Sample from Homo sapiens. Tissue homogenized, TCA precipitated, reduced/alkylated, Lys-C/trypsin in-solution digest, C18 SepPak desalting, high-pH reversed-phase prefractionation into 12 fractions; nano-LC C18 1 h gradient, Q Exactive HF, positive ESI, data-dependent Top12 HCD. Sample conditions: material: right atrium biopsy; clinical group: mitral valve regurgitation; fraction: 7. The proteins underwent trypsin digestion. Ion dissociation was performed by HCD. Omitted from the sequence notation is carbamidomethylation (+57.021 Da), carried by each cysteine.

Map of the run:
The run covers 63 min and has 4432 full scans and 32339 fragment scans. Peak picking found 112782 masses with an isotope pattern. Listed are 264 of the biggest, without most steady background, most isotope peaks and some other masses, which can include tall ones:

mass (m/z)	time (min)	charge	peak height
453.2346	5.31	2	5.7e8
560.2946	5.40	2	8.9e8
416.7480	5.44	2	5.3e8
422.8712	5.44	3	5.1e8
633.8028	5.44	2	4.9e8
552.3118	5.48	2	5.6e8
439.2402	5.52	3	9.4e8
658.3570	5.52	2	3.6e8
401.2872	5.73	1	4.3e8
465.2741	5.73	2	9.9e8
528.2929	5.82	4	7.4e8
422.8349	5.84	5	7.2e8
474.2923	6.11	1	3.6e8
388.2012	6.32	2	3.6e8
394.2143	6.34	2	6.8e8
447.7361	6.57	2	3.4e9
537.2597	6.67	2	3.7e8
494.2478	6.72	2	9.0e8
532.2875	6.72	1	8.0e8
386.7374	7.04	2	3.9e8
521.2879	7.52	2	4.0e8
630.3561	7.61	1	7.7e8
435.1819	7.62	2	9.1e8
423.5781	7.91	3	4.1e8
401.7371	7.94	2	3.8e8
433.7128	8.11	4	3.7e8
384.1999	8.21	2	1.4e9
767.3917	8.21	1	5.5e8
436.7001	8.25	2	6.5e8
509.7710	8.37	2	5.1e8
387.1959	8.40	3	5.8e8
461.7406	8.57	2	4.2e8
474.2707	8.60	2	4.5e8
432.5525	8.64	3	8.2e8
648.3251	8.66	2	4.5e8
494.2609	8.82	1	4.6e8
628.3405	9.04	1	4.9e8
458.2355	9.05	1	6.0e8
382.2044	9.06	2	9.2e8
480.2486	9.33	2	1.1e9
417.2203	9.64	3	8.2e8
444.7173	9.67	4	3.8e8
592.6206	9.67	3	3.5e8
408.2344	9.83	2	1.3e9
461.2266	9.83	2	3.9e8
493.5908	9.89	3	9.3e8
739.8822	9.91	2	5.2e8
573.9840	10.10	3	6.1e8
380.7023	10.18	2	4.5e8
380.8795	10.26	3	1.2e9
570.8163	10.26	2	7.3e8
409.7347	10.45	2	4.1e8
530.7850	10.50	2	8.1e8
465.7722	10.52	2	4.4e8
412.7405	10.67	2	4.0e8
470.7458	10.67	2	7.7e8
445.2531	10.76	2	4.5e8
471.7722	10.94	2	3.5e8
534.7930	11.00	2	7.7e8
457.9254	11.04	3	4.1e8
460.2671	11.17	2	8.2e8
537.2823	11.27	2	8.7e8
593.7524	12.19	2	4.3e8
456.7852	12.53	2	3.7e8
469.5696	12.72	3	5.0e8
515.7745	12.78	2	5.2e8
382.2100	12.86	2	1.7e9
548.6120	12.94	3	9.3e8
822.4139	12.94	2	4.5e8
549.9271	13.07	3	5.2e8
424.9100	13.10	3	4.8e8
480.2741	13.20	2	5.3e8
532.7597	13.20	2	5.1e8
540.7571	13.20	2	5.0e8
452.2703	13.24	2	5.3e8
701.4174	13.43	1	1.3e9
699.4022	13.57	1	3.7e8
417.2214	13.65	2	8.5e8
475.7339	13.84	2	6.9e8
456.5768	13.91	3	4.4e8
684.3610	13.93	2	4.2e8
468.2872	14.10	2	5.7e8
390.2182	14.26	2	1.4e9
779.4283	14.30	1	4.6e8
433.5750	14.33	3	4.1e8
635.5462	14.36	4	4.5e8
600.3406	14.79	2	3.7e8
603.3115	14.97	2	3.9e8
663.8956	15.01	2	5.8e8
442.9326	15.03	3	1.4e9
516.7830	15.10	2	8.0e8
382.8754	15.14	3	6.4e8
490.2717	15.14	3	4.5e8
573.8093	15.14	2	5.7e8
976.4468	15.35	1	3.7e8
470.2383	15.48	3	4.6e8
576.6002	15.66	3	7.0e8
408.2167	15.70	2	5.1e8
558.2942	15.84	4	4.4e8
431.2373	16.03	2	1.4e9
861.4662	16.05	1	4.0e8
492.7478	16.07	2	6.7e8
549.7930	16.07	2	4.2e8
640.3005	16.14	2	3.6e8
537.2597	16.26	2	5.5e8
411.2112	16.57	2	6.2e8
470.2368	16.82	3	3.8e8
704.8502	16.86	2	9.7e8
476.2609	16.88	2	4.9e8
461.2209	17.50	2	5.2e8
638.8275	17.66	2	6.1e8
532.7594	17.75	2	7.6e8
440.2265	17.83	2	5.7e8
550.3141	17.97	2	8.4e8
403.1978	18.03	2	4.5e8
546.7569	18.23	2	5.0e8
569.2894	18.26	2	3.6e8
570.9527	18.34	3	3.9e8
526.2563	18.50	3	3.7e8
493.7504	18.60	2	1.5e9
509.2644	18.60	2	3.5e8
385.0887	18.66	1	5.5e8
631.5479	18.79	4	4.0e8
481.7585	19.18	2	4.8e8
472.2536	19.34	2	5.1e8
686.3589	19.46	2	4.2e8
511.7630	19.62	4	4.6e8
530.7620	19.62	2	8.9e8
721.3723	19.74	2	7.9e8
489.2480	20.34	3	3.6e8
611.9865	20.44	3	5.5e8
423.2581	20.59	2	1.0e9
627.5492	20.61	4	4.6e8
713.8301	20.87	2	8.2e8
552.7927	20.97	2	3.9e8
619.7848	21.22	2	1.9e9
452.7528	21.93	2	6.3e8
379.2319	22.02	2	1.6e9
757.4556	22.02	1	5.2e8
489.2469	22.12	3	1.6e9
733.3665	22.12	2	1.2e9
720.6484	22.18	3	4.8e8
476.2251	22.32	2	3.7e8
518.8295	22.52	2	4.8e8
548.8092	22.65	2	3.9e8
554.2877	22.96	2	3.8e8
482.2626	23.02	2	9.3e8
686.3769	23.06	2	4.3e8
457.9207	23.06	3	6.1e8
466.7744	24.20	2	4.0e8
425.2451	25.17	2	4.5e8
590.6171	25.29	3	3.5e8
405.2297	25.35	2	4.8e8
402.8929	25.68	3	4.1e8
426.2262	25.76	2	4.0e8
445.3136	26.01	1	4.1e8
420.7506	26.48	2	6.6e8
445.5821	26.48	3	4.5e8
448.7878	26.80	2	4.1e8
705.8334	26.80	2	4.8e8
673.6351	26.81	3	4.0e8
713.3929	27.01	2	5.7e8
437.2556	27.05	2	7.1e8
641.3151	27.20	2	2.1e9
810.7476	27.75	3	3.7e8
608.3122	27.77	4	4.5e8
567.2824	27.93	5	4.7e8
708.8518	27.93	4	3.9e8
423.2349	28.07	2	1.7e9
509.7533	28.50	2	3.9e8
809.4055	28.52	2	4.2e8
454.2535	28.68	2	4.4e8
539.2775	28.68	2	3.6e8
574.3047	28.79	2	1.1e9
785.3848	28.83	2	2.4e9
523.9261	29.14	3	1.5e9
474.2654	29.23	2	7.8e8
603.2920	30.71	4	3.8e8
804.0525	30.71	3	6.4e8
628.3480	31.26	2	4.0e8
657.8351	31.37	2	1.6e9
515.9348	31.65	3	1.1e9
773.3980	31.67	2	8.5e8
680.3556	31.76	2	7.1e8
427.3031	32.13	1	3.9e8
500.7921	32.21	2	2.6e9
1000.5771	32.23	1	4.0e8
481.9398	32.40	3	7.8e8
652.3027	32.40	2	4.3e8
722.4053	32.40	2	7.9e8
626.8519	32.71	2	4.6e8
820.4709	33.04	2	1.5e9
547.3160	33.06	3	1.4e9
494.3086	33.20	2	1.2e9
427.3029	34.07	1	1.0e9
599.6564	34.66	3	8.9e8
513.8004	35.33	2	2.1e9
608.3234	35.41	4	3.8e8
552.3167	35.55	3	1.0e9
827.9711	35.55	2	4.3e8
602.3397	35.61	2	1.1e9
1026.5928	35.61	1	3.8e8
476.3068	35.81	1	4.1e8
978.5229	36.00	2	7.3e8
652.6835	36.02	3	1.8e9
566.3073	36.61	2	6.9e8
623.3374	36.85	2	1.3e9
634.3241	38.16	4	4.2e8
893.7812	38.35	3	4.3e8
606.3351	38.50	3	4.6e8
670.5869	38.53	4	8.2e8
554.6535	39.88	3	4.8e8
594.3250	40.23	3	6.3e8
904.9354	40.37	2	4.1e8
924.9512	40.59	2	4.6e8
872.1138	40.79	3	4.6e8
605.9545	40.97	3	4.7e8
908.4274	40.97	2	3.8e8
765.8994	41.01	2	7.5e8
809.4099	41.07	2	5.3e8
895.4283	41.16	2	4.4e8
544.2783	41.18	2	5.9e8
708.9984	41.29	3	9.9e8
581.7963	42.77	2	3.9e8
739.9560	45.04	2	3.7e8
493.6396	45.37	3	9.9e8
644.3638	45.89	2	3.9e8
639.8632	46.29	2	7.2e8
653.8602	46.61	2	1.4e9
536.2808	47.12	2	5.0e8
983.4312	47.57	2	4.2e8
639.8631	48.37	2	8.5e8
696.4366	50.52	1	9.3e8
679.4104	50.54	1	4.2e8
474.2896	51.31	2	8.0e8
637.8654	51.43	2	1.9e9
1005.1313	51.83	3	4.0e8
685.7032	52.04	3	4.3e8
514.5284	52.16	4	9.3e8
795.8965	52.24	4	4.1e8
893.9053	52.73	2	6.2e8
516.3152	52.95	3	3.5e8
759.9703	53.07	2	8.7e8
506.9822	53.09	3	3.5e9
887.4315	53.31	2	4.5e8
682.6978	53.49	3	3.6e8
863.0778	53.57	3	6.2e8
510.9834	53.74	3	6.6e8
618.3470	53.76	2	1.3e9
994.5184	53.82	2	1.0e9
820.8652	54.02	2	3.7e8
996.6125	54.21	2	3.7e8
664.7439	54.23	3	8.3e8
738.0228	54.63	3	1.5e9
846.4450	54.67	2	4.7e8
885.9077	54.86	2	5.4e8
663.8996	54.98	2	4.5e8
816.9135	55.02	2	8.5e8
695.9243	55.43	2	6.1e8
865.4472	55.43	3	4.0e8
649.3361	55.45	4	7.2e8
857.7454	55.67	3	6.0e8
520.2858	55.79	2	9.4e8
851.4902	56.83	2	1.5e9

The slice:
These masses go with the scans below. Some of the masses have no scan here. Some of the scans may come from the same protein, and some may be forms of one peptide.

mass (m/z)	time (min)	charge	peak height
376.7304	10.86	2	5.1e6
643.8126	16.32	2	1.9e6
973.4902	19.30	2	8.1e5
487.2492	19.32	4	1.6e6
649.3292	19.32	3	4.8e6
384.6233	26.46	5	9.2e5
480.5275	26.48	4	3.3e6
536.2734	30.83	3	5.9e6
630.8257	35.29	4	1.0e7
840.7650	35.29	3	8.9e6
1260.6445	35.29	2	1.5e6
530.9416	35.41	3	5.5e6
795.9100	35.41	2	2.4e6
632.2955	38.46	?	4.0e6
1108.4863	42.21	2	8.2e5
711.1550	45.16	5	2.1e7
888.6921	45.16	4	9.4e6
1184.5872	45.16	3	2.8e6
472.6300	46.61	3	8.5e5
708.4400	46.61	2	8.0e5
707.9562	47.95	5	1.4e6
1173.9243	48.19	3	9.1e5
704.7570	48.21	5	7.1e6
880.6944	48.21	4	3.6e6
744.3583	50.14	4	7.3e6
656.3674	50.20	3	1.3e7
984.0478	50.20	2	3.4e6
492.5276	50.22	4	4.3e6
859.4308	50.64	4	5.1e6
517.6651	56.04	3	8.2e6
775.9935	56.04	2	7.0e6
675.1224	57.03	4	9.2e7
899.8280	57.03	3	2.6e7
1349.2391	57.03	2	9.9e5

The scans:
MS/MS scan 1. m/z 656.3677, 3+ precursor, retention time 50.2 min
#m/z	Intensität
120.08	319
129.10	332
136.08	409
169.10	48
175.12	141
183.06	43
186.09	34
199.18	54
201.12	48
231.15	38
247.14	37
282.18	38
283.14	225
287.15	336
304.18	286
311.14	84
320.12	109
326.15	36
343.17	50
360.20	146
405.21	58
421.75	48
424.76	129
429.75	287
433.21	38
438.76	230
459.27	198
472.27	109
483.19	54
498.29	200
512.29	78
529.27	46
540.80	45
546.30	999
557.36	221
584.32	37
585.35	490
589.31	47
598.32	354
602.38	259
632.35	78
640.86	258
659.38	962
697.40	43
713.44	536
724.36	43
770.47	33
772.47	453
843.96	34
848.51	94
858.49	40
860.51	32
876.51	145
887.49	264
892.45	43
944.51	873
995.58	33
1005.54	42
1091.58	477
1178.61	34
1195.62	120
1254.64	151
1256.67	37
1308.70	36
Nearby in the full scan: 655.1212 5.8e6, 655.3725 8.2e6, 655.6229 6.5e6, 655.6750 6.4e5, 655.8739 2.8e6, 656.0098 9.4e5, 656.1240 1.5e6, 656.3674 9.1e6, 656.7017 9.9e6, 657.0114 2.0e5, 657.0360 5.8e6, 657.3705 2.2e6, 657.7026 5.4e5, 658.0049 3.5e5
Top hit: FRPAIKYFGDIISVGQR
Certainty: 99%
Could also be: -
From: Isochorismatase domain-containing protein 1 (ISOC1, Q96CN7)
Peak identities:
175.12  y1
360.20  y3
459.27  y4
546.30  y5
659.38  y6
772.47  y7
887.49  y8
944.51  y9
1091.58  y10
1254.64  y11
304.18  b2
472.27  b4
585.35  b5
713.44  b6
876.51  b7
438.76  b7^2
512.29  b8^2
540.80  b9^2
1195.62  b10
598.32  b10^2
1308.70  b11
343.17  y3-NH3
529.27  y5-NH3
287.15  b2-NH3
858.49  b7-H2O
429.75  b7-H2O^2
1178.61  b10-NH3
589.31  b10-H2O^2
557.36  a5
848.51  a7
169.10  int PA
186.09  int GQ
201.12  int IS
282.18  int PAI
283.14  int YF-CO
311.14  int YF
320.12  int FGD
433.21  int FGDI
483.19  int YFGD
120.08  immonium F
136.08  immonium Y

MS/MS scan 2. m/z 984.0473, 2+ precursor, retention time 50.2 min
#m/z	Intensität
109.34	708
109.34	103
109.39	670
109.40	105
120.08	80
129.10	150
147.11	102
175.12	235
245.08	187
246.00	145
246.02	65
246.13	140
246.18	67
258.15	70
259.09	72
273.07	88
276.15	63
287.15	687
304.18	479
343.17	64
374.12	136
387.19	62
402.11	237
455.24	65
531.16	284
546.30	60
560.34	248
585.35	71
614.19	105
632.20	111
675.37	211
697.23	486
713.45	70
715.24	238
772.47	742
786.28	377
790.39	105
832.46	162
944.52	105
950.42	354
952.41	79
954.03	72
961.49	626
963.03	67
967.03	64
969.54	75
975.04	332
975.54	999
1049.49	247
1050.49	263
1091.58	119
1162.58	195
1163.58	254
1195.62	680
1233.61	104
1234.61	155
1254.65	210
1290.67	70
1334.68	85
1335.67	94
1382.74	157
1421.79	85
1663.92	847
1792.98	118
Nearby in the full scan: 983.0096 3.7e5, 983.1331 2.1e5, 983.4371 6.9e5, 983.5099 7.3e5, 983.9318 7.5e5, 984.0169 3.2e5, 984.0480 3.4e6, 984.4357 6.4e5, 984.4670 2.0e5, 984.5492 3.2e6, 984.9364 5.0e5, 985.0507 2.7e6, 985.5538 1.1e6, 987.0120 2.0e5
The same neutral mass as scan 1, at another charge and at about the same time. Recurring here: scan 1's b6, b10, y1, y5, y7, y9, y10 and y11.
Top hit: FRPAIKYFGDIISVGQR
Certainty: 99%
Could also be: -
From: Isochorismatase domain-containing protein 1 (ISOC1, Q96CN7)
Peak identities:
175.12  y1
546.30  y5
772.47  y7
944.52  y9
1091.58  y10
1254.65  y11
1382.74  y12
1663.92  y15
832.46  y15^2
304.18  b2
585.35  b5
713.45  b6
1195.62  b10
1421.79  b12
1792.98  b16
343.17  y3-NH3
287.15  b2-NH3
455.24  b4-NH3
975.04  parent-H2O^2
975.54  parent-NH3^2
120.08  immonium F

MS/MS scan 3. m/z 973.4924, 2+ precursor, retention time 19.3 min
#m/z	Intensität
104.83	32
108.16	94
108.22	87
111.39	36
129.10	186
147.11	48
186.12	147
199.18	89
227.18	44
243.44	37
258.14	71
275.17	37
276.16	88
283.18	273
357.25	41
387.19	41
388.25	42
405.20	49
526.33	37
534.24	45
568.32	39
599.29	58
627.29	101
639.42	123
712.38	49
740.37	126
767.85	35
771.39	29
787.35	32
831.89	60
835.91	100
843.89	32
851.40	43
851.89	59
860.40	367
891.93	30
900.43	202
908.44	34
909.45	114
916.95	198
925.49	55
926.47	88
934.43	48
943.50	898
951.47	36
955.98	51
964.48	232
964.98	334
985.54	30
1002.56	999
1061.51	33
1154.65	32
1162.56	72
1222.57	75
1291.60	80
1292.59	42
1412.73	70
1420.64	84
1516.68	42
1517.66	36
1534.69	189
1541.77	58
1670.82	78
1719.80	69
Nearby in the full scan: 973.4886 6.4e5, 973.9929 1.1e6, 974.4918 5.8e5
Top hit: ILGKNEETLREEEEEK
Certainty: 99%
Could also be: -
From: Small ribosomal subunit protein mS25 (MRPS25, P82663)
Peak identities:
147.11  y1
276.16  y2
405.20  y3
534.24  y4
1061.51  y8
1162.56  y9
1291.60  y10
1420.64  y11
1534.69  y12
767.85  y12^2
831.89  y13^2
1719.80  y14
860.40  y14^2
916.95  y15^2
227.18  b2
526.33  b5
1154.65  b10
1412.73  b12
1541.77  b13
771.39  b13^2
1670.82  b14
835.91  b14^2
900.43  b15^2
129.10  y1-H2O
258.14  y2-H2O
387.19  y3-H2O
1516.68  y12-H2O
1517.66  y12-NH3
851.40  y14-H2O^2
851.89  y14-NH3^2
908.44  y15-NH3^2
891.93  b15-NH3^2
199.18  a2
964.48  parent-H2O^2
964.98  parent-NH3^2
186.12  int GK

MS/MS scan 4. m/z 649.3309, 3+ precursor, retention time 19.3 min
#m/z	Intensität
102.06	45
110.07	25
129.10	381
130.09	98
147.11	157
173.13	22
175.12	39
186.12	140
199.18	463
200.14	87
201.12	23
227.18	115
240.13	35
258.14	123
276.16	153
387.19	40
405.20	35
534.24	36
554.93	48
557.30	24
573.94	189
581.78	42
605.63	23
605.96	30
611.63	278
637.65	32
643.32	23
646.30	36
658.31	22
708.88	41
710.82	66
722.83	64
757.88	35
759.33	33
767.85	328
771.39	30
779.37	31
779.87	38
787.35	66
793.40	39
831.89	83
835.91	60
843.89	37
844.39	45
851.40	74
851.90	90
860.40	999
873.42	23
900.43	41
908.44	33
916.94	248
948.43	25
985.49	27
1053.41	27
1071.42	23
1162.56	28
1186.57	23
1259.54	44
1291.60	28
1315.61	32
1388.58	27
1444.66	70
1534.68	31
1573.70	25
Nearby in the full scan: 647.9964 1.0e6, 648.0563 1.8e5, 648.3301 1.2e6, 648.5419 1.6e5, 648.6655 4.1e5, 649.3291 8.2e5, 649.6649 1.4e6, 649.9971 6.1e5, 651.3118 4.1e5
The same neutral mass as scan 3, at another charge and at about the same time. Shared peaks include that scan's y4, y9, y10, y12, y12^2, y13^2, y14^2 and y15^2.
Top hit: ILGKNEETLREEEEEK
Certainty: 99%
Could also be: -
From: Small ribosomal subunit protein mS25 (MRPS25, P82663)
Peak identities:
147.11  y1
276.16  y2
405.20  y3
534.24  y4
948.43  y7
1162.56  y9
581.78  y9^2
1291.60  y10
646.30  y10^2
710.82  y11^2
1534.68  y12
767.85  y12^2
831.89  y13^2
554.93  y13^3
860.40  y14^2
573.94  y14^3
916.94  y15^2
611.63  y15^3
227.18  b2
771.39  b13^2
835.91  b14^2
900.43  b15^2
129.10  y1-H2O
130.09  y1-NH3
258.14  y2-H2O
387.19  y3-H2O
759.33  y12-NH3^2
851.40  y14-H2O^2
851.90  y14-NH3^2
908.44  y15-NH3^2
199.18  a2
643.32  parent-H2O^3
186.12  int GK
102.06  immonium E

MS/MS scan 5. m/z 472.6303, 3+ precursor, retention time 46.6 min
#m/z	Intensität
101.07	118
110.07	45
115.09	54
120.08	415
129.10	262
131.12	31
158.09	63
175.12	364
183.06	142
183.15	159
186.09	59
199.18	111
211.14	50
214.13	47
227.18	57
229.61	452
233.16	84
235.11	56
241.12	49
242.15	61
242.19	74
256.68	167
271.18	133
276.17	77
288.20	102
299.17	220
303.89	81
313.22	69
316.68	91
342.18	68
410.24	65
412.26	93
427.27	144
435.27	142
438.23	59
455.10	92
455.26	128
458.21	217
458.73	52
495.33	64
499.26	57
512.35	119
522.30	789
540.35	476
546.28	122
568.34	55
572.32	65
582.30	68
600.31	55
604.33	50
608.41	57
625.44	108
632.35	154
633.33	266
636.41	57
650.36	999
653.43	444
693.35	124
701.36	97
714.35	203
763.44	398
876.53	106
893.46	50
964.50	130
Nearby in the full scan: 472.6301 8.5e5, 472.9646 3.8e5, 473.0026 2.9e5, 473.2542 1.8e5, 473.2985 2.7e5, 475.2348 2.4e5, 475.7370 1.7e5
Top hit: LKNAIIIQSFIR
Certainty: 98%
Could also be: -
From: Ubiquitin-protein ligase E3C (UBE3C, Q15386)
Peak identities:
175.12  y1
288.20  y2
435.27  y3
522.30  y4
650.36  y5
763.44  y6
876.53  y7
242.19  b2
427.27  b4
540.35  b5
653.43  b6
158.09  y1-NH3
271.18  y2-NH3
632.35  y5-H2O
633.33  y5-NH3
316.68  y5-H2O^2
410.24  b4-NH3
636.41  b6-NH3
512.35  a5
625.44  a6
186.09  int NA
199.18  int II-CO
227.18  int II
235.11  int SF
242.15  int IQ
299.17  int NAI
412.26  int NAII
101.07  immonium Q
120.08  immonium F

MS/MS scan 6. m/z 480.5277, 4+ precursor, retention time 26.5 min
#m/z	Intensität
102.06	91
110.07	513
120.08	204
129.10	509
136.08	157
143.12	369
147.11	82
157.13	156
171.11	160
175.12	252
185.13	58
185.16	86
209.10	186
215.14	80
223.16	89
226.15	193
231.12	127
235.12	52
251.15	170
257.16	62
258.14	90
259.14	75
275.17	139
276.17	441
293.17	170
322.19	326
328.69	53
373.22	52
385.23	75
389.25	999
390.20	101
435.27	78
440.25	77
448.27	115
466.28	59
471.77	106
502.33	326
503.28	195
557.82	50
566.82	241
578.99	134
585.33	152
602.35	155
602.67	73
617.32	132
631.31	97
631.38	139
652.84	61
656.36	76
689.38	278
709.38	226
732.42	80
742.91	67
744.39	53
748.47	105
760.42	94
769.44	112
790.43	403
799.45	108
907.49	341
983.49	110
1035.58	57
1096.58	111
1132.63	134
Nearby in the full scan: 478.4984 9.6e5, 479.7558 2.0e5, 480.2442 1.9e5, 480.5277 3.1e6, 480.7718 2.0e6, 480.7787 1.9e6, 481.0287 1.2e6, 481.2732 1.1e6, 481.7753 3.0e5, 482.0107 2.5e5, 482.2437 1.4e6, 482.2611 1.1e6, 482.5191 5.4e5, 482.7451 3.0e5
Top hit: LAHLSKHPKFEEILTR
Certainty: 99%
Could also be: -
From: Creatine kinase M-type (CKM, P06732)
Peak identities:
175.12  y1
276.17  y2
389.25  y3
502.33  y4
631.38  y5
760.42  y6
907.49  y7
1035.58  y8
1132.63  y9
566.82  y9^2
742.91  y12^2
799.45  y13^2
578.99  y14^3
602.67  y15^3
185.13  b2
322.19  b3
435.27  b4
709.38  b12^2
259.14  y2-NH3
557.82  y9-H2O^2
769.44  b7-H2O
385.23  b7-H2O^2
157.13  a2
209.10  int AH
215.14  int LT
223.16  int HL-CO
226.15  int PK
235.12  int HP
251.15  int HL
373.22  int PKF
466.28  int HLSK
631.31  int PKFEE
744.39  int PKFEEI
102.06  immonium E
110.07  immonium H
120.08  immonium F

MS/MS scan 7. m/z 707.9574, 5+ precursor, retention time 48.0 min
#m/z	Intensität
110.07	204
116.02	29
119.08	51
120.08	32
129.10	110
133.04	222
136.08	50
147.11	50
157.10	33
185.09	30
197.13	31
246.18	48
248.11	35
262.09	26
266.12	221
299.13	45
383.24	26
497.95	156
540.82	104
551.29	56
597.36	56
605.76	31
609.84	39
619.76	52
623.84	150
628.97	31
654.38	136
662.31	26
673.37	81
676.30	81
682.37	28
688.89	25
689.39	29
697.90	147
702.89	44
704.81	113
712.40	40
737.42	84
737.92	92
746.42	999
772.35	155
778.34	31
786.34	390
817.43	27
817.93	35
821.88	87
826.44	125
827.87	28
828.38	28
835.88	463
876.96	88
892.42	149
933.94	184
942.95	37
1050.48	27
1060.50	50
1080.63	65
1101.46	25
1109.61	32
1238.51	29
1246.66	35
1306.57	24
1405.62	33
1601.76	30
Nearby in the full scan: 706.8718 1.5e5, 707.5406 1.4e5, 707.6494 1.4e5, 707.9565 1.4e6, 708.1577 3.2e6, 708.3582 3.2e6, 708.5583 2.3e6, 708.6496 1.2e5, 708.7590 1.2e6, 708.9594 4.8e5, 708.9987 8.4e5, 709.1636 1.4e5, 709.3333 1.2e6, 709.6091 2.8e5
Top hit: AGHPFMW[Dioxidation]NQHLGYVLTCPSNLGTGLRGGVHVK
Certainty: 60%
Could also be: AGHPFM[Dioxidation]WNQHLGYVLTCPSNLGTGLRGGVHVK 25%
Positional isomers that this scan does not fully resolve.
From: Creatine kinase M-type (CKM, P06732)
Peak identities for the leading candidate:
147.11  y1
246.18  y2
383.24  y3
1080.63  y11
540.82  y11^2
597.36  y12^2
654.38  y13^2
697.90  y14^2
746.42  y15^2
497.95  y15^3
826.44  y16^2
551.29  y16^3
876.96  y17^2
266.12  b3
1101.46  b9
1238.51  b10
619.76  b10^2
676.30  b11^2
704.81  b12^2
786.34  b13^2
835.88  b14^2
892.42  b15^2
942.95  b16^2
628.97  b16^3
129.10  y1-H2O
688.89  y14-H2O^2
689.39  y14-NH3^2
737.42  y15-H2O^2
737.92  y15-NH3^2
817.43  y16-H2O^2
817.93  y16-NH3^2
248.11  b3-H2O
933.94  b16-H2O^2
157.10  int GV
185.09  int PS
262.09  int TC
299.13  int PSN
110.07  immonium H
120.08  immonium F
133.04  immonium C(cam)
136.08  immonium Y

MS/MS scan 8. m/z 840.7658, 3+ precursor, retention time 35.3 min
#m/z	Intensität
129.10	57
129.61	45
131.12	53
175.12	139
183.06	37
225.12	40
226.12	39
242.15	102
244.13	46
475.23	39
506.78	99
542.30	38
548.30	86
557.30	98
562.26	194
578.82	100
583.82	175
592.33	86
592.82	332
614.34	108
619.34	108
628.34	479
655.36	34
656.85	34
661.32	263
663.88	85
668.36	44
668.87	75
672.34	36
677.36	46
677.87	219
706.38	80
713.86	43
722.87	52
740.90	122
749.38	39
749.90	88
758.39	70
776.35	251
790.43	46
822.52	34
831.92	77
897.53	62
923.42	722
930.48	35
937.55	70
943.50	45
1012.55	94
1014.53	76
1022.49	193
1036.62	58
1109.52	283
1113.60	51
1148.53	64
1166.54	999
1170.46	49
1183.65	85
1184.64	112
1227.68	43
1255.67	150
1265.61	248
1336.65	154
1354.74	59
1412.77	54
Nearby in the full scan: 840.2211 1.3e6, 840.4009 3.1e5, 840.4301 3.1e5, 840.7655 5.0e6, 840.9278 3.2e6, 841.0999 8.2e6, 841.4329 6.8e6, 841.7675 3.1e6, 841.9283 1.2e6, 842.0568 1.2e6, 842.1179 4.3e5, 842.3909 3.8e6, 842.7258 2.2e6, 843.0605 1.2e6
Top hit: LQKRGTGGVDTAAVGSVFDVSNADR
Certainty: 99%
Could also be: -
From: Creatine kinase M-type (CKM, P06732)
Peak identities:
175.12  y1
475.23  y4
562.26  y5
661.32  y6
776.35  y7
923.42  y8
1022.49  y9
1109.52  y10
1166.54  y11
1265.61  y12
1336.65  y13
242.15  b2
897.53  b9
1012.55  b10
506.78  b10^2
1113.60  b11
557.30  b11^2
1184.64  b12
592.82  b12^2
1255.67  b13
628.34  b13^2
1354.74  b14
677.87  b14^2
706.38  b15^2
749.90  b16^2
930.48  b19^2
1148.53  y11-H2O
225.12  b2-NH3
548.30  b11-H2O^2
583.82  b12-H2O^2
619.34  b13-H2O^2
668.87  b14-H2O^2
740.90  b16-H2O^2
790.43  b17-H2O^2
1014.53  b21-H2O^2
1227.68  a13
226.12  int TAA-H2O
244.13  int TAA

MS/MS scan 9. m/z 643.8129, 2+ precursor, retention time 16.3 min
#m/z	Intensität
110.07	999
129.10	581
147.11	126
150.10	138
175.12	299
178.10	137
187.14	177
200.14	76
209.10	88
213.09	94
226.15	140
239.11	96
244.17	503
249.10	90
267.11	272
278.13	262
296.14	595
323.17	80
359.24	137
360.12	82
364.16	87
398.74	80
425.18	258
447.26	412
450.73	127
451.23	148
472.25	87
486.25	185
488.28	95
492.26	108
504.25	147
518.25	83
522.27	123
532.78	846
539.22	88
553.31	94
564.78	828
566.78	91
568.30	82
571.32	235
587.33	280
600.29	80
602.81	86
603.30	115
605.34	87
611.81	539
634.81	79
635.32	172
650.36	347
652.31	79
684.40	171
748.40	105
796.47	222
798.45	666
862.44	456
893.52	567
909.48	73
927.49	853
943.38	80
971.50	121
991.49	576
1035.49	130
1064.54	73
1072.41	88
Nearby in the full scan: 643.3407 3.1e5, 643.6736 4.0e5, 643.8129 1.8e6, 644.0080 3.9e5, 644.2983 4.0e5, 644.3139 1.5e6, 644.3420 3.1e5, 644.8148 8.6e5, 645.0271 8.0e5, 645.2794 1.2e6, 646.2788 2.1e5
Top hit: SAHENLM[Oxidation]EAIR
Certainty: 99%
Could also be: -
From: Leiomodin-2 (LMOD2, Q6P5Q4)
Peak identities:
175.12  y1
359.24  y3
488.28  y4
635.32  y5
748.40  y6
862.44  y7
991.49  y8
564.78  y9^2
600.29  y10^2
296.14  b3
425.18  b4
539.22  b5
652.31  b6
571.32  y5-CH4SO
684.40  y6-CH4SO
798.45  y7-CH4SO
927.49  y8-CH4SO
1064.54  y9-CH4SO
532.78  y9-CH4SO^2
568.30  y10-CH4SO^2
278.13  b3-H2O
611.81  parent-CH4SO^2
634.81  parent-H2O^2
110.07  immonium H

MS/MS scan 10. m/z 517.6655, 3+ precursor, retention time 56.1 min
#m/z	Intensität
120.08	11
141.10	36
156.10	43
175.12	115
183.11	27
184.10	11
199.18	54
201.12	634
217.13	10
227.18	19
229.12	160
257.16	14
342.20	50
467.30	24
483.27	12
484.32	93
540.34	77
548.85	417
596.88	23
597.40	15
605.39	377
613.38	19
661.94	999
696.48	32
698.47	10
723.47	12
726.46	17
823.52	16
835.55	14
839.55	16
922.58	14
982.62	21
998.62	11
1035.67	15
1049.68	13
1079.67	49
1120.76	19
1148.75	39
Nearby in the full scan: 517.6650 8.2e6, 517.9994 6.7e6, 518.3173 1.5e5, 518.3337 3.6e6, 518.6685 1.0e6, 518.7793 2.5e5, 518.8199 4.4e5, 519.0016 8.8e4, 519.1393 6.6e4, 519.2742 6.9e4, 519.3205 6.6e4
Top hit: DIILPFRVIPLVR
Certainty: 99%
Could also be: -
From: AP-2 complex subunit mu (AP2M1, Q96CW1)
Peak identities:
175.12  y1
484.32  y4
597.40  y5
696.48  y6
548.85  y9^2
605.39  y10^2
661.94  y11^2
229.12  b2
342.20  b3
257.16  y2-NH3
467.30  y4-NH3
835.55  y7-NH3
982.62  y8-NH3
1079.67  y9-NH3
540.34  y9-NH3^2
596.88  y10-NH3^2
201.12  a2
199.18  int II-CO
227.18  int II
613.38  int PFRVI
120.08  immonium F

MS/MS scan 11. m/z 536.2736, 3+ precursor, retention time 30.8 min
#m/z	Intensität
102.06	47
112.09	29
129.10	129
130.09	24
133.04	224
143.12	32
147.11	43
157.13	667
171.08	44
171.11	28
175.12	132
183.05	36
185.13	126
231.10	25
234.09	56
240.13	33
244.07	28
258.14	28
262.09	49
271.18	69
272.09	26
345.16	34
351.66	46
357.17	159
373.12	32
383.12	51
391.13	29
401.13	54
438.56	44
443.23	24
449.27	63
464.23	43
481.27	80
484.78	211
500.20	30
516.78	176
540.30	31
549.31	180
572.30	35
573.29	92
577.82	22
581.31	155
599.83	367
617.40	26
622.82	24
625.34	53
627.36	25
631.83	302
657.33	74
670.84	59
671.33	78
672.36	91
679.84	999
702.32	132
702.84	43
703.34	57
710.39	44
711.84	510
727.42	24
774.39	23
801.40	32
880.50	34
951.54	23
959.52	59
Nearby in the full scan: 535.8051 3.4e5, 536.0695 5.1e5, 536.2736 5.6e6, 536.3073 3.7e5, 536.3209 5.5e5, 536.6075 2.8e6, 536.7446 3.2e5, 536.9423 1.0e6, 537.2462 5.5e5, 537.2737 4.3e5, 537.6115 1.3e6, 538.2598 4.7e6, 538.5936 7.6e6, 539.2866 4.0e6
Top hit: AICTEAGLM[Oxidation]ALRER
Certainty: 90%
Could also be: -
From: 26S proteasome regulatory subunit 4 (PSMC1, P62191)
Peak identities:
175.12  y1
481.27  y8^2
516.78  y9^2
581.31  y10^2
631.83  y11^2
711.84  y12^2
185.13  b2
345.16  b3
443.23  y3-NH3
627.36  y5-NH3
727.42  y6-CH4SO
774.39  y6-NH3
449.27  y8-CH4SO^2
484.78  y9-CH4SO^2
549.31  y10-CH4SO^2
572.30  y10-H2O^2
599.83  y11-CH4SO^2
622.82  y11-H2O^2
679.84  y12-CH4SO^2
702.84  y12-H2O^2
703.34  y12-NH3^2
157.13  a2
373.12  int CTE-H2O
391.13  int CTE
102.06  immonium E
112.09  immonium R-NH3
133.04  immonium C(cam)

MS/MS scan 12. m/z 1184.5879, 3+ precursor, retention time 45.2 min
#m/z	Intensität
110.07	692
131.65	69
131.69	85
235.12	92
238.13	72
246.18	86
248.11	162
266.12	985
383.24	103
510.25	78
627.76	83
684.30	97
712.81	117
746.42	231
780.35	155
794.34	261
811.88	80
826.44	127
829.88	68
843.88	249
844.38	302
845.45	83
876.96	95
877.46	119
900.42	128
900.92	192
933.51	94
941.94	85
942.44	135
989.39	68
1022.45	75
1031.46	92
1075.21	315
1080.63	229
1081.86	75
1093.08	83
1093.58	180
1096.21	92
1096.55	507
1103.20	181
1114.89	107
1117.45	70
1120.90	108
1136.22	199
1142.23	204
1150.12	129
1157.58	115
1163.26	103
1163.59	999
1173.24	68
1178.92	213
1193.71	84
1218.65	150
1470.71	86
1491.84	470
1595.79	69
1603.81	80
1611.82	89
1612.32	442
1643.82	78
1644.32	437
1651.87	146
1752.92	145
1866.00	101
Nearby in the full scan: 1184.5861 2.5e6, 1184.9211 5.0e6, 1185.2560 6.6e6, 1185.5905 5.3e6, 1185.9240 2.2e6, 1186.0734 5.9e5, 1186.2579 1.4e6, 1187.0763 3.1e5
Top hit: AGHPFM[Oxidation]W[Dioxidation]NQHLGYVLTCPSNLGTGLRGGVHVK
Certainty: 85%
Could also be: -
From: Creatine kinase M-type (CKM, P06732)
Peak identities:
246.18  y2
383.24  y3
1080.63  y11
1193.71  y12
1491.84  y15
746.42  y15^2
1651.87  y16
826.44  y16^2
1752.92  y17
876.96  y17^2
1866.00  y18
933.51  y18^2
1093.08  y21^2
1643.82  y29^2
1096.21  y29^3
266.12  b3
510.25  b5
989.39  b8
1117.45  b9
627.76  b10^2
684.30  b11^2
712.81  b12^2
794.34  b13^2
843.88  b14^2
900.42  b15^2
1611.82  y29-CH4SO^2
248.11  b3-H2O
941.94  b16-H2O^2
942.44  b16-NH3^2
1022.45  b17-NH3^2
238.13  a3
1178.92  parent-NH3^3
235.12  int HP
110.07  immonium H
844.38  b14^2+i
877.46  y17^2+i
900.92  b15^2+i
1093.58  y21^2+i

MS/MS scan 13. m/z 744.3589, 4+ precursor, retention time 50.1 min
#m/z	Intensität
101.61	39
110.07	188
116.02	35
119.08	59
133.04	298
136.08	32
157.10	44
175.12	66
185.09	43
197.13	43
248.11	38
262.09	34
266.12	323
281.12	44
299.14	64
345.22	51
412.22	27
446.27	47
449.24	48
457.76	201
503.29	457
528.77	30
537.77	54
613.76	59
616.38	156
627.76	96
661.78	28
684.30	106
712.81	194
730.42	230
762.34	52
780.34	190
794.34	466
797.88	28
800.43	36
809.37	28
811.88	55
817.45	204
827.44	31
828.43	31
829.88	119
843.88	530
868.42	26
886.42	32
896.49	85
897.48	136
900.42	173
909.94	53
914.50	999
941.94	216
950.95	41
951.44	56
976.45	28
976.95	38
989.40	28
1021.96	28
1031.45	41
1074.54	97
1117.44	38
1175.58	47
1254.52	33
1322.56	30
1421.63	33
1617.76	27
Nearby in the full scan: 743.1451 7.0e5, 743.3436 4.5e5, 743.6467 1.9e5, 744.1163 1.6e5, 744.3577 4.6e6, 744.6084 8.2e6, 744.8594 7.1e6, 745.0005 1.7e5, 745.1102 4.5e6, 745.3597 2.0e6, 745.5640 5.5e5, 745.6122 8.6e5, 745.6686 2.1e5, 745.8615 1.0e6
Against scan 12, the neutral mass is about 577.34 Da lighter. Recurring here: that scan's b8, b9, b10^2, b11^2, b12^2, b13^2, b14^2 and b15^2. Moved by the same mass, divided by the ion's charge: scan 12's y11 to 503.29 (y5 here), y12 to 616.38 (y6 here), y15 to 914.50 (y9 here), y15^2 to 457.76 (y9^2 here), y16 to 1074.54 (y10 here).
Top hit: AGHPFM[Oxidation]W[Dioxidation]NQHLGYVLTCPSNLGTGLR
Certainty: 80%
Could also be: -
From: Creatine kinase M-type (CKM, P06732), if the peptide is right
Peak identities:
175.12  y1
345.22  y3
446.27  y4
503.29  y5
616.38  y6
730.42  y7
817.45  y8
914.50  y9
457.76  y9^2
1074.54  y10
537.77  y10^2
1175.58  y11
266.12  b3
989.40  b8
1117.44  b9
1254.52  b10
627.76  b10^2
684.30  b11^2
712.81  b12^2
794.34  b13^2
843.88  b14^2
900.42  b15^2
950.95  b16^2
800.43  y8-NH3
896.49  y9-H2O
897.48  y9-NH3
449.24  y9-NH3^2
528.77  y10-H2O^2
248.11  b3-H2O
941.94  b16-H2O^2
1021.96  b17-H2O^2
157.10  int PS-CO
185.09  int PS
262.09  int TC
281.12  int PSN-H2O
299.14  int PSN
412.22  int PSNL
110.07  immonium H
133.04  immonium C(cam)
136.08  immonium Y
951.44  b16^2+i

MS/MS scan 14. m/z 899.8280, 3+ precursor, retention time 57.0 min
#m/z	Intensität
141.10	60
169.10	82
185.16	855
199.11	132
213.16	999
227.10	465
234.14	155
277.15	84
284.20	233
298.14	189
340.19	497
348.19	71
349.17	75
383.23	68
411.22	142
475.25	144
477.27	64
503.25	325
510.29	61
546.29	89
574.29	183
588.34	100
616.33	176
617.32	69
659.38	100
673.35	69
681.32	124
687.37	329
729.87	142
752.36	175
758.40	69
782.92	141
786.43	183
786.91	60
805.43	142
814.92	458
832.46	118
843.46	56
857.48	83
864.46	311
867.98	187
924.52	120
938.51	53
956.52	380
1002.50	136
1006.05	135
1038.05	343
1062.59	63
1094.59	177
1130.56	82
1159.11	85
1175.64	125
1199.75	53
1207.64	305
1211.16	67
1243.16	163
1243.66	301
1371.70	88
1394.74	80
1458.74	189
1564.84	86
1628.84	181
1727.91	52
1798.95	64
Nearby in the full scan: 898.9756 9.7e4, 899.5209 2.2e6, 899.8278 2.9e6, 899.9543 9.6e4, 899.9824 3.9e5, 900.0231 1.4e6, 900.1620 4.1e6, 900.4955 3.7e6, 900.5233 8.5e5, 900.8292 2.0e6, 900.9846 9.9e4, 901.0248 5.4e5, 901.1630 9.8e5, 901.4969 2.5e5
Top hit: IVAPELYIAVGISGAIQHLAGM[Oxidation]KDSK
Certainty: 99%
Could also be: -
From: Electron transfer flavoprotein subunit alpha, mitochondrial (ETFA, P13804)
Peak identities:
234.14  y2
349.17  y3
477.27  y4
681.32  y6
752.36  y7
1002.50  y9
1130.56  y10
1371.70  y13
1458.74  y14
729.87  y14^2
1628.84  y16
814.92  y16^2
1727.91  y17
864.46  y17^2
1798.95  y18
956.52  y19^2
1038.05  y20^2
1094.59  y21^2
1159.11  y22^2
1207.64  y23^2
805.43  y23^3
1243.16  y24^2
213.16  b2
284.20  b3
510.29  b5
786.43  b7
617.32  y6-CH4SO
938.51  y9-CH4SO
1394.74  y14-CH4SO
1564.84  y16-CH4SO
782.92  y16-CH4SO^2
832.46  y17-CH4SO^2
924.52  y19-CH4SO^2
1006.05  y20-CH4SO^2
1062.59  y21-CH4SO^2
1175.64  y23-CH4SO^2
1211.16  y24-CH4SO^2
185.16  a2
141.10  int AP-CO
169.10  int AP
199.11  int PE-CO
227.10  int PE
277.15  int LY
298.14  int APE
340.19  int PEL
348.19  int YIA
411.22  int APEL
503.25  int PELY
616.33  int PELYI
687.37  int PELYIA
1243.66  y24^2+i

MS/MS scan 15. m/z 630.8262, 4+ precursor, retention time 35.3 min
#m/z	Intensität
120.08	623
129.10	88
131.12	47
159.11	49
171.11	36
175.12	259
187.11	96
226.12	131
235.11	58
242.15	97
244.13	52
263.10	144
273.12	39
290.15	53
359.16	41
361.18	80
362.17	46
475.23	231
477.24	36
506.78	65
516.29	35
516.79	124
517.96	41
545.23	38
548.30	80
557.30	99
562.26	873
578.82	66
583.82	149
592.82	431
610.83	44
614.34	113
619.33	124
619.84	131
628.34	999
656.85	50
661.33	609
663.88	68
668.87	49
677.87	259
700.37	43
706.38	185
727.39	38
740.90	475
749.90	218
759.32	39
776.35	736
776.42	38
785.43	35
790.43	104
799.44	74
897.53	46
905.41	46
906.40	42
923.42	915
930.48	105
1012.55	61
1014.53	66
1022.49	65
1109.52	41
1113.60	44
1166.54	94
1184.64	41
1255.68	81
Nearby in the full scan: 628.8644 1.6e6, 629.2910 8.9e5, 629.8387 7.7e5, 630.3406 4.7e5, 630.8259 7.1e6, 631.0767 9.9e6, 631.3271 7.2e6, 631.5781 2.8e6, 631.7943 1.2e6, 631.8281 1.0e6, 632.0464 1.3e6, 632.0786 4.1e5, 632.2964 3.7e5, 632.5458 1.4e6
Same neutral mass as scan 8, in a different charge state and at about the same time. Recurring here: that scan's y4, y5, y6, y7, y8, y9, y10 and y11.
Top hit: LQKRGTGGVDTAAVGSVFDVSNADR
Certainty: 99%
Could also be: -
From: Creatine kinase M-type (CKM, P06732)
Peak identities:
175.12  y1
290.15  y2
361.18  y3
475.23  y4
562.26  y5
661.33  y6
776.35  y7
923.42  y8
1022.49  y9
1109.52  y10
1166.54  y11
242.15  b2
897.53  b9
1012.55  b10
506.78  b10^2
1113.60  b11
557.30  b11^2
1184.64  b12
592.82  b12^2
1255.68  b13
628.34  b13^2
677.87  b14^2
706.38  b15^2
749.90  b16^2
799.44  b17^2
930.48  b19^2
273.12  y2-NH3
545.23  y5-NH3
759.32  y7-NH3
905.41  y8-H2O
906.40  y8-NH3
548.30  b11-H2O^2
583.82  b12-H2O^2
619.33  b13-H2O^2
668.87  b14-H2O^2
740.90  b16-H2O^2
790.43  b17-H2O^2
1014.53  b21-H2O^2
159.11  int SV-CO
171.11  int AV
187.11  int SV
226.12  int TAA-H2O
235.11  int FD-CO
244.13  int TAA
263.10  int FD
359.16  int DTAA
362.17  int VFD
120.08  immonium F
619.84  b13-H2O^2+i

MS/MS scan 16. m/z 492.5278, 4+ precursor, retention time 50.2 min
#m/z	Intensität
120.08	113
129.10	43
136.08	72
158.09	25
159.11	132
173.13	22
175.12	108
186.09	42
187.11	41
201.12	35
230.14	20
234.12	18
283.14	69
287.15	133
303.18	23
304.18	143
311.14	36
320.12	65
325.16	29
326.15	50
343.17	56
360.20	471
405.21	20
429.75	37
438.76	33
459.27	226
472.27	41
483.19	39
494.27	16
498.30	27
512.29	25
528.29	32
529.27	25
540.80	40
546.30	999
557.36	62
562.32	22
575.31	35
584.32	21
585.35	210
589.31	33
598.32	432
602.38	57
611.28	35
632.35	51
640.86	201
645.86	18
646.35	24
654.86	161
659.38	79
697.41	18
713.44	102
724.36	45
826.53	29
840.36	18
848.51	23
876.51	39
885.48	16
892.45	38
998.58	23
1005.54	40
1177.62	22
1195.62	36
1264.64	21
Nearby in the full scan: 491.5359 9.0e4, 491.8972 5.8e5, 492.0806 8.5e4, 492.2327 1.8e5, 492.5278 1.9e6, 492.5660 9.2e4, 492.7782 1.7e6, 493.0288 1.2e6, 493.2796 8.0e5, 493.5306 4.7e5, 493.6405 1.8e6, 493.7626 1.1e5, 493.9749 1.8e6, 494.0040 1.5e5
The same neutral mass as scan 1, at another charge and at about the same time. Shared peaks include scan 1's b9^2, b10, b10^2, y1, y3, y4, y5 and y6.
Top hit: FRPAIKYFGDIISVGQR
Certainty: 99%
Could also be: -
From: Isochorismatase domain-containing protein 1 (ISOC1, Q96CN7)
Peak identities:
175.12  y1
303.18  y2
360.20  y3
459.27  y4
230.14  y4^2
546.30  y5
659.38  y6
304.18  b2
472.27  b4
585.35  b5
713.44  b6
876.51  b7
438.76  b7^2
512.29  b8^2
540.80  b9^2
1195.62  b10
598.32  b10^2
654.86  b11^2
158.09  y1-NH3
343.17  y3-NH3
528.29  y5-H2O
529.27  y5-NH3
287.15  b2-NH3
429.75  b7-H2O^2
1177.62  b10-H2O
589.31  b10-H2O^2
645.86  b11-H2O^2
557.36  a5
848.51  a7
159.11  int SV-CO
173.13  int IS-CO
186.09  int GQ
187.11  int SV
201.12  int IS
283.14  int YF-CO
311.14  int YF
320.12  int FGD
483.19  int YFGD
120.08  immonium F
136.08  immonium Y
646.35  b11-H2O^2+i

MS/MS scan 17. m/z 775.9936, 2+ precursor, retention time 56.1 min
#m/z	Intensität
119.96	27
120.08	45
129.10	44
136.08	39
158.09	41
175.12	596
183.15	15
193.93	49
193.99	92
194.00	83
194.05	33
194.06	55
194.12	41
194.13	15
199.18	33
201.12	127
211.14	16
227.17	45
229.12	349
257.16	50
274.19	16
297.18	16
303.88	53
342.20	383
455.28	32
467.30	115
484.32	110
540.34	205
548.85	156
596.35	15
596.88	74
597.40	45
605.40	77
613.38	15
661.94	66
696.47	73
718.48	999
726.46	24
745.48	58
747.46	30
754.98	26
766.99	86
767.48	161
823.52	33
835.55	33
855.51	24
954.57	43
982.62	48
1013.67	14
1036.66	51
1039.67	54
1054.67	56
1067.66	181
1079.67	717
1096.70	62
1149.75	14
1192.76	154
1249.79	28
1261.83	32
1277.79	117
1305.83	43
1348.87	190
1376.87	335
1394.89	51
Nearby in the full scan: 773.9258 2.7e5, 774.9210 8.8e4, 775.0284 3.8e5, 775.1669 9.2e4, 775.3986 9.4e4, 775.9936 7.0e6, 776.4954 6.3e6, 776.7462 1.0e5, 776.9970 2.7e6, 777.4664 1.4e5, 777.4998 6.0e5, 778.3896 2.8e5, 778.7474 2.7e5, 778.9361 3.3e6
Same neutral mass as scan 10, at another charge and at about the same time. Recurring here: that scan's b3, y1, y4, y5, y6, y9^2, y10^2 and y11^2.
Top hit: DIILPFRVIPLVR
Certainty: 99%
Could also be: -
From: AP-2 complex subunit mu (AP2M1, Q96CW1)
Peak identities:
175.12  y1
274.19  y2
484.32  y4
597.40  y5
696.47  y6
1096.70  y9
548.85  y9^2
605.40  y10^2
661.94  y11^2
718.48  y12^2
229.12  b2
342.20  b3
455.28  b4
855.51  b7
954.57  b8
1067.66  b9
1277.79  b11
1376.87  b12
158.09  y1-NH3
257.16  y2-NH3
467.30  y4-NH3
835.55  y7-NH3
982.62  y8-NH3
1079.67  y9-NH3
540.34  y9-NH3^2
1192.76  y10-NH3
596.88  y10-NH3^2
1305.83  y11-NH3
201.12  a2
1039.67  a9
1348.87  a12
766.99  parent-H2O^2
767.48  parent-NH3^2
183.15  int LP-CO
199.18  int II-CO
211.14  int LP
227.17  int II
613.38  int PFRVI
120.08  immonium F

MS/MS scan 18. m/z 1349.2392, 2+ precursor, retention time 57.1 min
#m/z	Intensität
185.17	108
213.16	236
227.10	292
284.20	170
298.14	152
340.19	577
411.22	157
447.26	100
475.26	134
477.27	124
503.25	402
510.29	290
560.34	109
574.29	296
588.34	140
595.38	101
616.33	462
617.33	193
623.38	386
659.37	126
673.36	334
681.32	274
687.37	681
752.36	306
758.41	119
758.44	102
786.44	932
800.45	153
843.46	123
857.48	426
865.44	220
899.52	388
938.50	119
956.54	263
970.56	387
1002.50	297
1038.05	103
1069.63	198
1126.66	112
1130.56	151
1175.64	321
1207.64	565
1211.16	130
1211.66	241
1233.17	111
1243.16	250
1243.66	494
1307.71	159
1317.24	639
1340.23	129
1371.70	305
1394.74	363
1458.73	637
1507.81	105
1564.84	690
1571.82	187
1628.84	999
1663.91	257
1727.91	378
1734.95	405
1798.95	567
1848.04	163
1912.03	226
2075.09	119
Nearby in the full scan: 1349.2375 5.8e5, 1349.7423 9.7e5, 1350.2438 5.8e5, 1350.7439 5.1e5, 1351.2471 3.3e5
Same neutral mass as scan 14, in a different charge state and at about the same time. The peaks in common include that scan's y13, y14, y16, y17, y18, y20^2, y23^2 and y24^2.
Top hit: IVAPELYIAVGISGAIQHLAGM[Oxidation]KDSK
Certainty: 99%
Could also be: -
From: Electron transfer flavoprotein subunit alpha, mitochondrial (ETFA, P13804)
Peak identities:
477.27  y4
681.32  y6
752.36  y7
865.44  y8
1002.50  y9
1130.56  y10
1371.70  y13
1458.73  y14
1571.82  y15
1628.84  y16
1727.91  y17
1798.95  y18
1912.03  y19
2075.09  y20
1038.05  y20^2
1207.64  y23^2
1243.16  y24^2
213.16  b2
284.20  b3
510.29  b5
623.38  b6
786.44  b7
899.52  b8
970.56  b9
1069.63  b10
617.33  y6-CH4SO
938.50  y9-CH4SO
1307.71  y13-CH4SO
1394.74  y14-CH4SO
1507.81  y15-CH4SO
1564.84  y16-CH4SO
1663.91  y17-CH4SO
1734.95  y18-CH4SO
1848.04  y19-CH4SO
1175.64  y23-CH4SO^2
1211.16  y24-CH4SO^2
185.17  a2
595.38  a6
758.44  a7
1317.24  parent-CH4SO^2
1340.23  parent-H2O^2
227.10  int PE
298.14  int APE
340.19  int PEL
411.22  int APEL
447.26  int YIAV
503.25  int PELY
616.33  int PELYI
687.37  int PELYIA
1211.66  y24-CH4SO^2+i
1243.66  y24^2+i

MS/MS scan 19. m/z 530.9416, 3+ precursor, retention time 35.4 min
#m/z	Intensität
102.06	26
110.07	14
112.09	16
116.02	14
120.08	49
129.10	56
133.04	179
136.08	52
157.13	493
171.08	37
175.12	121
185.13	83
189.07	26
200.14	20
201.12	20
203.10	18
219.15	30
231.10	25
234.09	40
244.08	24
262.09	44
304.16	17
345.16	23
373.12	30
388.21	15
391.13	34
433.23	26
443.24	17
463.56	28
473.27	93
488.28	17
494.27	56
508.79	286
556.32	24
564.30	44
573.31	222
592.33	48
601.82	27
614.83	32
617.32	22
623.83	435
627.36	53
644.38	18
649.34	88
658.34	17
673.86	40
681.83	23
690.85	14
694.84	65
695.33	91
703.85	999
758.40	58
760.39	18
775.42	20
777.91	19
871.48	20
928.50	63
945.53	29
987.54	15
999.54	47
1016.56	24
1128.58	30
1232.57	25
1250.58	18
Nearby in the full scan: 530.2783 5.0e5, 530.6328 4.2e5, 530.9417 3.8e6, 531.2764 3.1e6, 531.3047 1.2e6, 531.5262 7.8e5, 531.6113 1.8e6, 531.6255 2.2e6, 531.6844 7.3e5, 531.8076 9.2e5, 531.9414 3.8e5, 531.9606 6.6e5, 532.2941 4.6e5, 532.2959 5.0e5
Compared with scan 11, the neutral mass is about 16.00 Da lighter. Recurring here: scan 11's b2, b3 and y1. Moved by the same mass, divided by the ion's charge: that scan's y8^2 to 473.27, y9^2 to 508.79, y10^2 to 573.31, y11^2 to 623.83, y12^2 to 703.85.
Top hit: AICTEAGLMALRER
Certainty: 99%
Could also be: -
From: 26S proteasome regulatory subunit 4 (PSMC1, P62191)
Peak identities:
175.12  y1
304.16  y2
644.38  y5
775.42  y6
388.21  y6^2
945.53  y8
473.27  y8^2
1016.56  y9
508.79  y9^2
573.31  y10^2
623.83  y11^2
703.85  y12^2
760.39  y13^2
185.13  b2
345.16  b3
443.24  y3-NH3
556.32  y4-NH3
627.36  y5-NH3
758.40  y6-NH3
871.48  y7-NH3
928.50  y8-NH3
999.54  y9-NH3
1128.58  y10-NH3
564.30  y10-H2O^2
614.83  y11-H2O^2
694.84  y12-H2O^2
695.33  y12-NH3^2
157.13  a2
203.10  int TE-CO
231.10  int TE
234.09  int CT-CO
244.08  int CT-H2O
262.09  int CT
373.12  int CTE-H2O
391.13  int CTE
102.06  immonium E
112.09  immonium R-NH3
133.04  immonium C(cam)

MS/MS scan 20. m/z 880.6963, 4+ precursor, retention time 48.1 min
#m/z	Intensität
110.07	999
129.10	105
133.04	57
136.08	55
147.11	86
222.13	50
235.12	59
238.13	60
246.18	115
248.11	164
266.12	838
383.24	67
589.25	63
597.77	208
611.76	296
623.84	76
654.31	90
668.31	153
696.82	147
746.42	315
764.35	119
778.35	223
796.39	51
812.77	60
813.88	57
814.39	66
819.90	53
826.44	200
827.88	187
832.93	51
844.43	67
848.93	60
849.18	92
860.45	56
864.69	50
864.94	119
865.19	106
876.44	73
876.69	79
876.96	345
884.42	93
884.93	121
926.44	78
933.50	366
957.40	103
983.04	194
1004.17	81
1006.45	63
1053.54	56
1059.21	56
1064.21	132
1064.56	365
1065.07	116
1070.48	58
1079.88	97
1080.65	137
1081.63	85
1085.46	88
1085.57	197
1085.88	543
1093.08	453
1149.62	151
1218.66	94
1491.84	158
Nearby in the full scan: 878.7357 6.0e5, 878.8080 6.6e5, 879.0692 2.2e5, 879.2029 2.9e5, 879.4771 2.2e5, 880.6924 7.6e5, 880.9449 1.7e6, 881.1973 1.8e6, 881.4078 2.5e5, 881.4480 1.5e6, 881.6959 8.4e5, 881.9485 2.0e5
Relative to scan 12, this peptide measures about 31.99 Da lighter. Shared peaks include scan 12's y2, y3, y15, y15^2, y16^2, y17^2, y18^2 and y21^2. Moved by the same mass, divided by the ion's charge: scan 12's b8 to 957.40, b9 to 1085.46, b10^2 to 611.76, b11^2 to 668.31, b12^2 to 696.82.
Top hit: AGHPFM[Oxidation]WNQHLGYVLTCPSNLGTGLRGGVHVK
Certainty: 99%
Could also be: -
From: Creatine kinase M-type (CKM, P06732)
Peak identities:
147.11  y1
246.18  y2
383.24  y3
1491.84  y15
746.42  y15^2
826.44  y16^2
876.96  y17^2
933.50  y18^2
983.04  y19^2
1093.08  y21^2
1149.62  y22^2
1004.17  y27^3
266.12  b3
957.40  b8
1085.46  b9
611.76  b10^2
668.31  b11^2
696.82  b12^2
778.35  b13^2
827.88  b14^2
884.42  b15^2
129.10  y1-H2O
248.11  b3-H2O
926.44  b16-NH3^2
1006.45  b17-NH3^2
238.13  a3
864.69  parent-CH4SO^4
876.44  parent-NH3^4
235.12  int HP
110.07  immonium H
133.04  immonium C(cam)
136.08  immonium Y
864.94  parent-CH4SO^4+i
865.19  parent-CH4SO^4+2i
876.69  parent-NH3^4+i
884.93  b15^2+i

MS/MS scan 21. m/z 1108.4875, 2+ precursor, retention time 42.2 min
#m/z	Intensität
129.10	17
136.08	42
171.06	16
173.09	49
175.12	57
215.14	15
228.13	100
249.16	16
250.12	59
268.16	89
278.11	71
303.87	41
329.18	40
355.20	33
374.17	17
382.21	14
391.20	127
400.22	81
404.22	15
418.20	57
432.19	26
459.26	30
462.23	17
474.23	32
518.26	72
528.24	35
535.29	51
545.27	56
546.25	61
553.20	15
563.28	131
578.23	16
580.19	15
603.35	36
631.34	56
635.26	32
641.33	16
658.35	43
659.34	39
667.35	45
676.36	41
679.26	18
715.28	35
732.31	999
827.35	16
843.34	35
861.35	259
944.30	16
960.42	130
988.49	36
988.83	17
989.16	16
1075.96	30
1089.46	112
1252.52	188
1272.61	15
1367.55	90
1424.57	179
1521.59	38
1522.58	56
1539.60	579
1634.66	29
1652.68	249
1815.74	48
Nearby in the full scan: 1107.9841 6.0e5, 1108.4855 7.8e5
Top hit: ATLNYLN[Deamidated]GDYEVEPGCGGER picked at isotope +1
Certainty: 90%
Could also be: -
From: Adenylate cyclase type 5 (ADCY5, O95622)
Peak identities:
175.12  y1
418.20  y4
578.23  y5
635.26  y6
732.31  y7
861.35  y8
960.42  y9
1089.46  y10
1252.52  y11
1367.55  y12
1424.57  y13
1539.60  y14
1652.68  y15
1815.74  y16
173.09  b2
400.22  b4
563.28  b5
676.36  b6
715.28  y7-NH3
843.34  y8-H2O
1521.59  y14-H2O
1522.58  y14-NH3
1634.66  y15-H2O
268.16  b3-H2O
382.21  b4-H2O
545.27  b5-H2O
546.25  b5-NH3
658.35  b6-H2O
659.34  b6-NH3
535.29  a5
215.14  int TL
228.13  int LN
250.12  int NY-CO
278.11  int NY
329.18  int TLN
391.20  int LNY
136.08  immonium Y

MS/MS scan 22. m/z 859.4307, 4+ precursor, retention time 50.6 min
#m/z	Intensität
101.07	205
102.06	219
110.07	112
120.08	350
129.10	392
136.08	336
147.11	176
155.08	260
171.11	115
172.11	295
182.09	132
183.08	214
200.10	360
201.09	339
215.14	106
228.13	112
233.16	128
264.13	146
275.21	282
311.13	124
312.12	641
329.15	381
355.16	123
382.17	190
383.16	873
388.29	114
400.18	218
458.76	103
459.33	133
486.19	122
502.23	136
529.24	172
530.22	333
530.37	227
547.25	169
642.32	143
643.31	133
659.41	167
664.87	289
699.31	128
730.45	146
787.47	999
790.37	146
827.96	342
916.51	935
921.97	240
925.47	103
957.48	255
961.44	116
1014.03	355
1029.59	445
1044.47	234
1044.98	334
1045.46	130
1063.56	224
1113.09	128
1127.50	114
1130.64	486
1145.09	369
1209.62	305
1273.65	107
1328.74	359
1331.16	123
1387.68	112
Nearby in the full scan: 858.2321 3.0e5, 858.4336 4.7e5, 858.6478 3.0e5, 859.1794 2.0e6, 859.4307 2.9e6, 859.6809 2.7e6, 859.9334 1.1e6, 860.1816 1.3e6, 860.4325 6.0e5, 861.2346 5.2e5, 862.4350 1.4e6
Top hit: not identified

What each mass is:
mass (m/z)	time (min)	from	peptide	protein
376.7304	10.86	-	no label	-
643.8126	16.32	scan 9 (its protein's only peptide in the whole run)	SAHENLM[Oxidation]EAIR	LMOD2 (rests on one peptide)
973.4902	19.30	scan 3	ILGKNEETLREEEEEK	MRPS25
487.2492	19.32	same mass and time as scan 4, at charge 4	ILGKNEETLREEEEEK	MRPS25
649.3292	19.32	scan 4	ILGKNEETLREEEEEK	MRPS25
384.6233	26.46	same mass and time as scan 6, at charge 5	LAHLSKHPKFEEILTR	CKM
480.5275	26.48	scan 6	LAHLSKHPKFEEILTR	CKM
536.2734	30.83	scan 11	AICTEAGLM[Oxidation]ALRER	PSMC1
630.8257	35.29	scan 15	LQKRGTGGVDTAAVGSVFDVSNADR	CKM
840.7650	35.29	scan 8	LQKRGTGGVDTAAVGSVFDVSNADR	CKM
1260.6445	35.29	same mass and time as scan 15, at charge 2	LQKRGTGGVDTAAVGSVFDVSNADR	CKM
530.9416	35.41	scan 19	AICTEAGLMALRER	PSMC1
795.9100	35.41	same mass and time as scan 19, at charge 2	AICTEAGLMALRER	PSMC1
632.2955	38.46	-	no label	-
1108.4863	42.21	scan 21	ATLNYLN[Deamidated]GDYEVEPGCGGER picked at isotope +1	ADCY5
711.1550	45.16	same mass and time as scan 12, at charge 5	AGHPFM[Oxidation]W[Dioxidation]NQHLGYVLTCPSNLGTGLRGGVHVK	CKM
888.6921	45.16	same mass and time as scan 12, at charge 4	AGHPFM[Oxidation]W[Dioxidation]NQHLGYVLTCPSNLGTGLRGGVHVK	CKM
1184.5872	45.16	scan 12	AGHPFM[Oxidation]W[Dioxidation]NQHLGYVLTCPSNLGTGLRGGVHVK	CKM
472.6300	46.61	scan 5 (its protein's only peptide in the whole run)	LKNAIIIQSFIR	UBE3C (rests on one peptide)
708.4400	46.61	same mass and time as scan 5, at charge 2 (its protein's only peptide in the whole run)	LKNAIIIQSFIR	UBE3C (rests on one peptide)
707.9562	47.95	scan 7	AGHPFMW[Dioxidation]NQHLGYVLTCPSNLGTGLRGGVHVK (site uncertain)	CKM
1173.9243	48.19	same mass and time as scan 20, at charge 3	AGHPFM[Oxidation]WNQHLGYVLTCPSNLGTGLRGGVHVK	CKM
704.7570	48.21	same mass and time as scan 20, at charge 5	AGHPFM[Oxidation]WNQHLGYVLTCPSNLGTGLRGGVHVK	CKM
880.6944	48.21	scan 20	AGHPFM[Oxidation]WNQHLGYVLTCPSNLGTGLRGGVHVK	CKM
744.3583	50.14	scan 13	AGHPFM[Oxidation]W[Dioxidation]NQHLGYVLTCPSNLGTGLR (uncertain)	CKM, if the peptide is right
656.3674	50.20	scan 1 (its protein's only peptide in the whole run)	FRPAIKYFGDIISVGQR	ISOC1 (rests on one peptide)
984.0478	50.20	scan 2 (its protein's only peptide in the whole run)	FRPAIKYFGDIISVGQR	ISOC1 (rests on one peptide)
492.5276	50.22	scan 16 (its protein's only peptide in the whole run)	FRPAIKYFGDIISVGQR	ISOC1 (rests on one peptide)
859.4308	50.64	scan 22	no label	-
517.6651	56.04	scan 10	DIILPFRVIPLVR	AP2M1
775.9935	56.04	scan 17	DIILPFRVIPLVR	AP2M1
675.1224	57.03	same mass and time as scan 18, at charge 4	IVAPELYIAVGISGAIQHLAGM[Oxidation]KDSK	ETFA
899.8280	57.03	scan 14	IVAPELYIAVGISGAIQHLAGM[Oxidation]KDSK	ETFA
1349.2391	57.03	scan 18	IVAPELYIAVGISGAIQHLAGM[Oxidation]KDSK	ETFA

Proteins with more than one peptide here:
- Scans 6, 7, 8, 12, 15 and 20: 3 peptides of Creatine kinase M-type (CKM, P06732). These scans cover residues 267-314 and 317-341 of its 381 residues. Scan 13 may belong here too.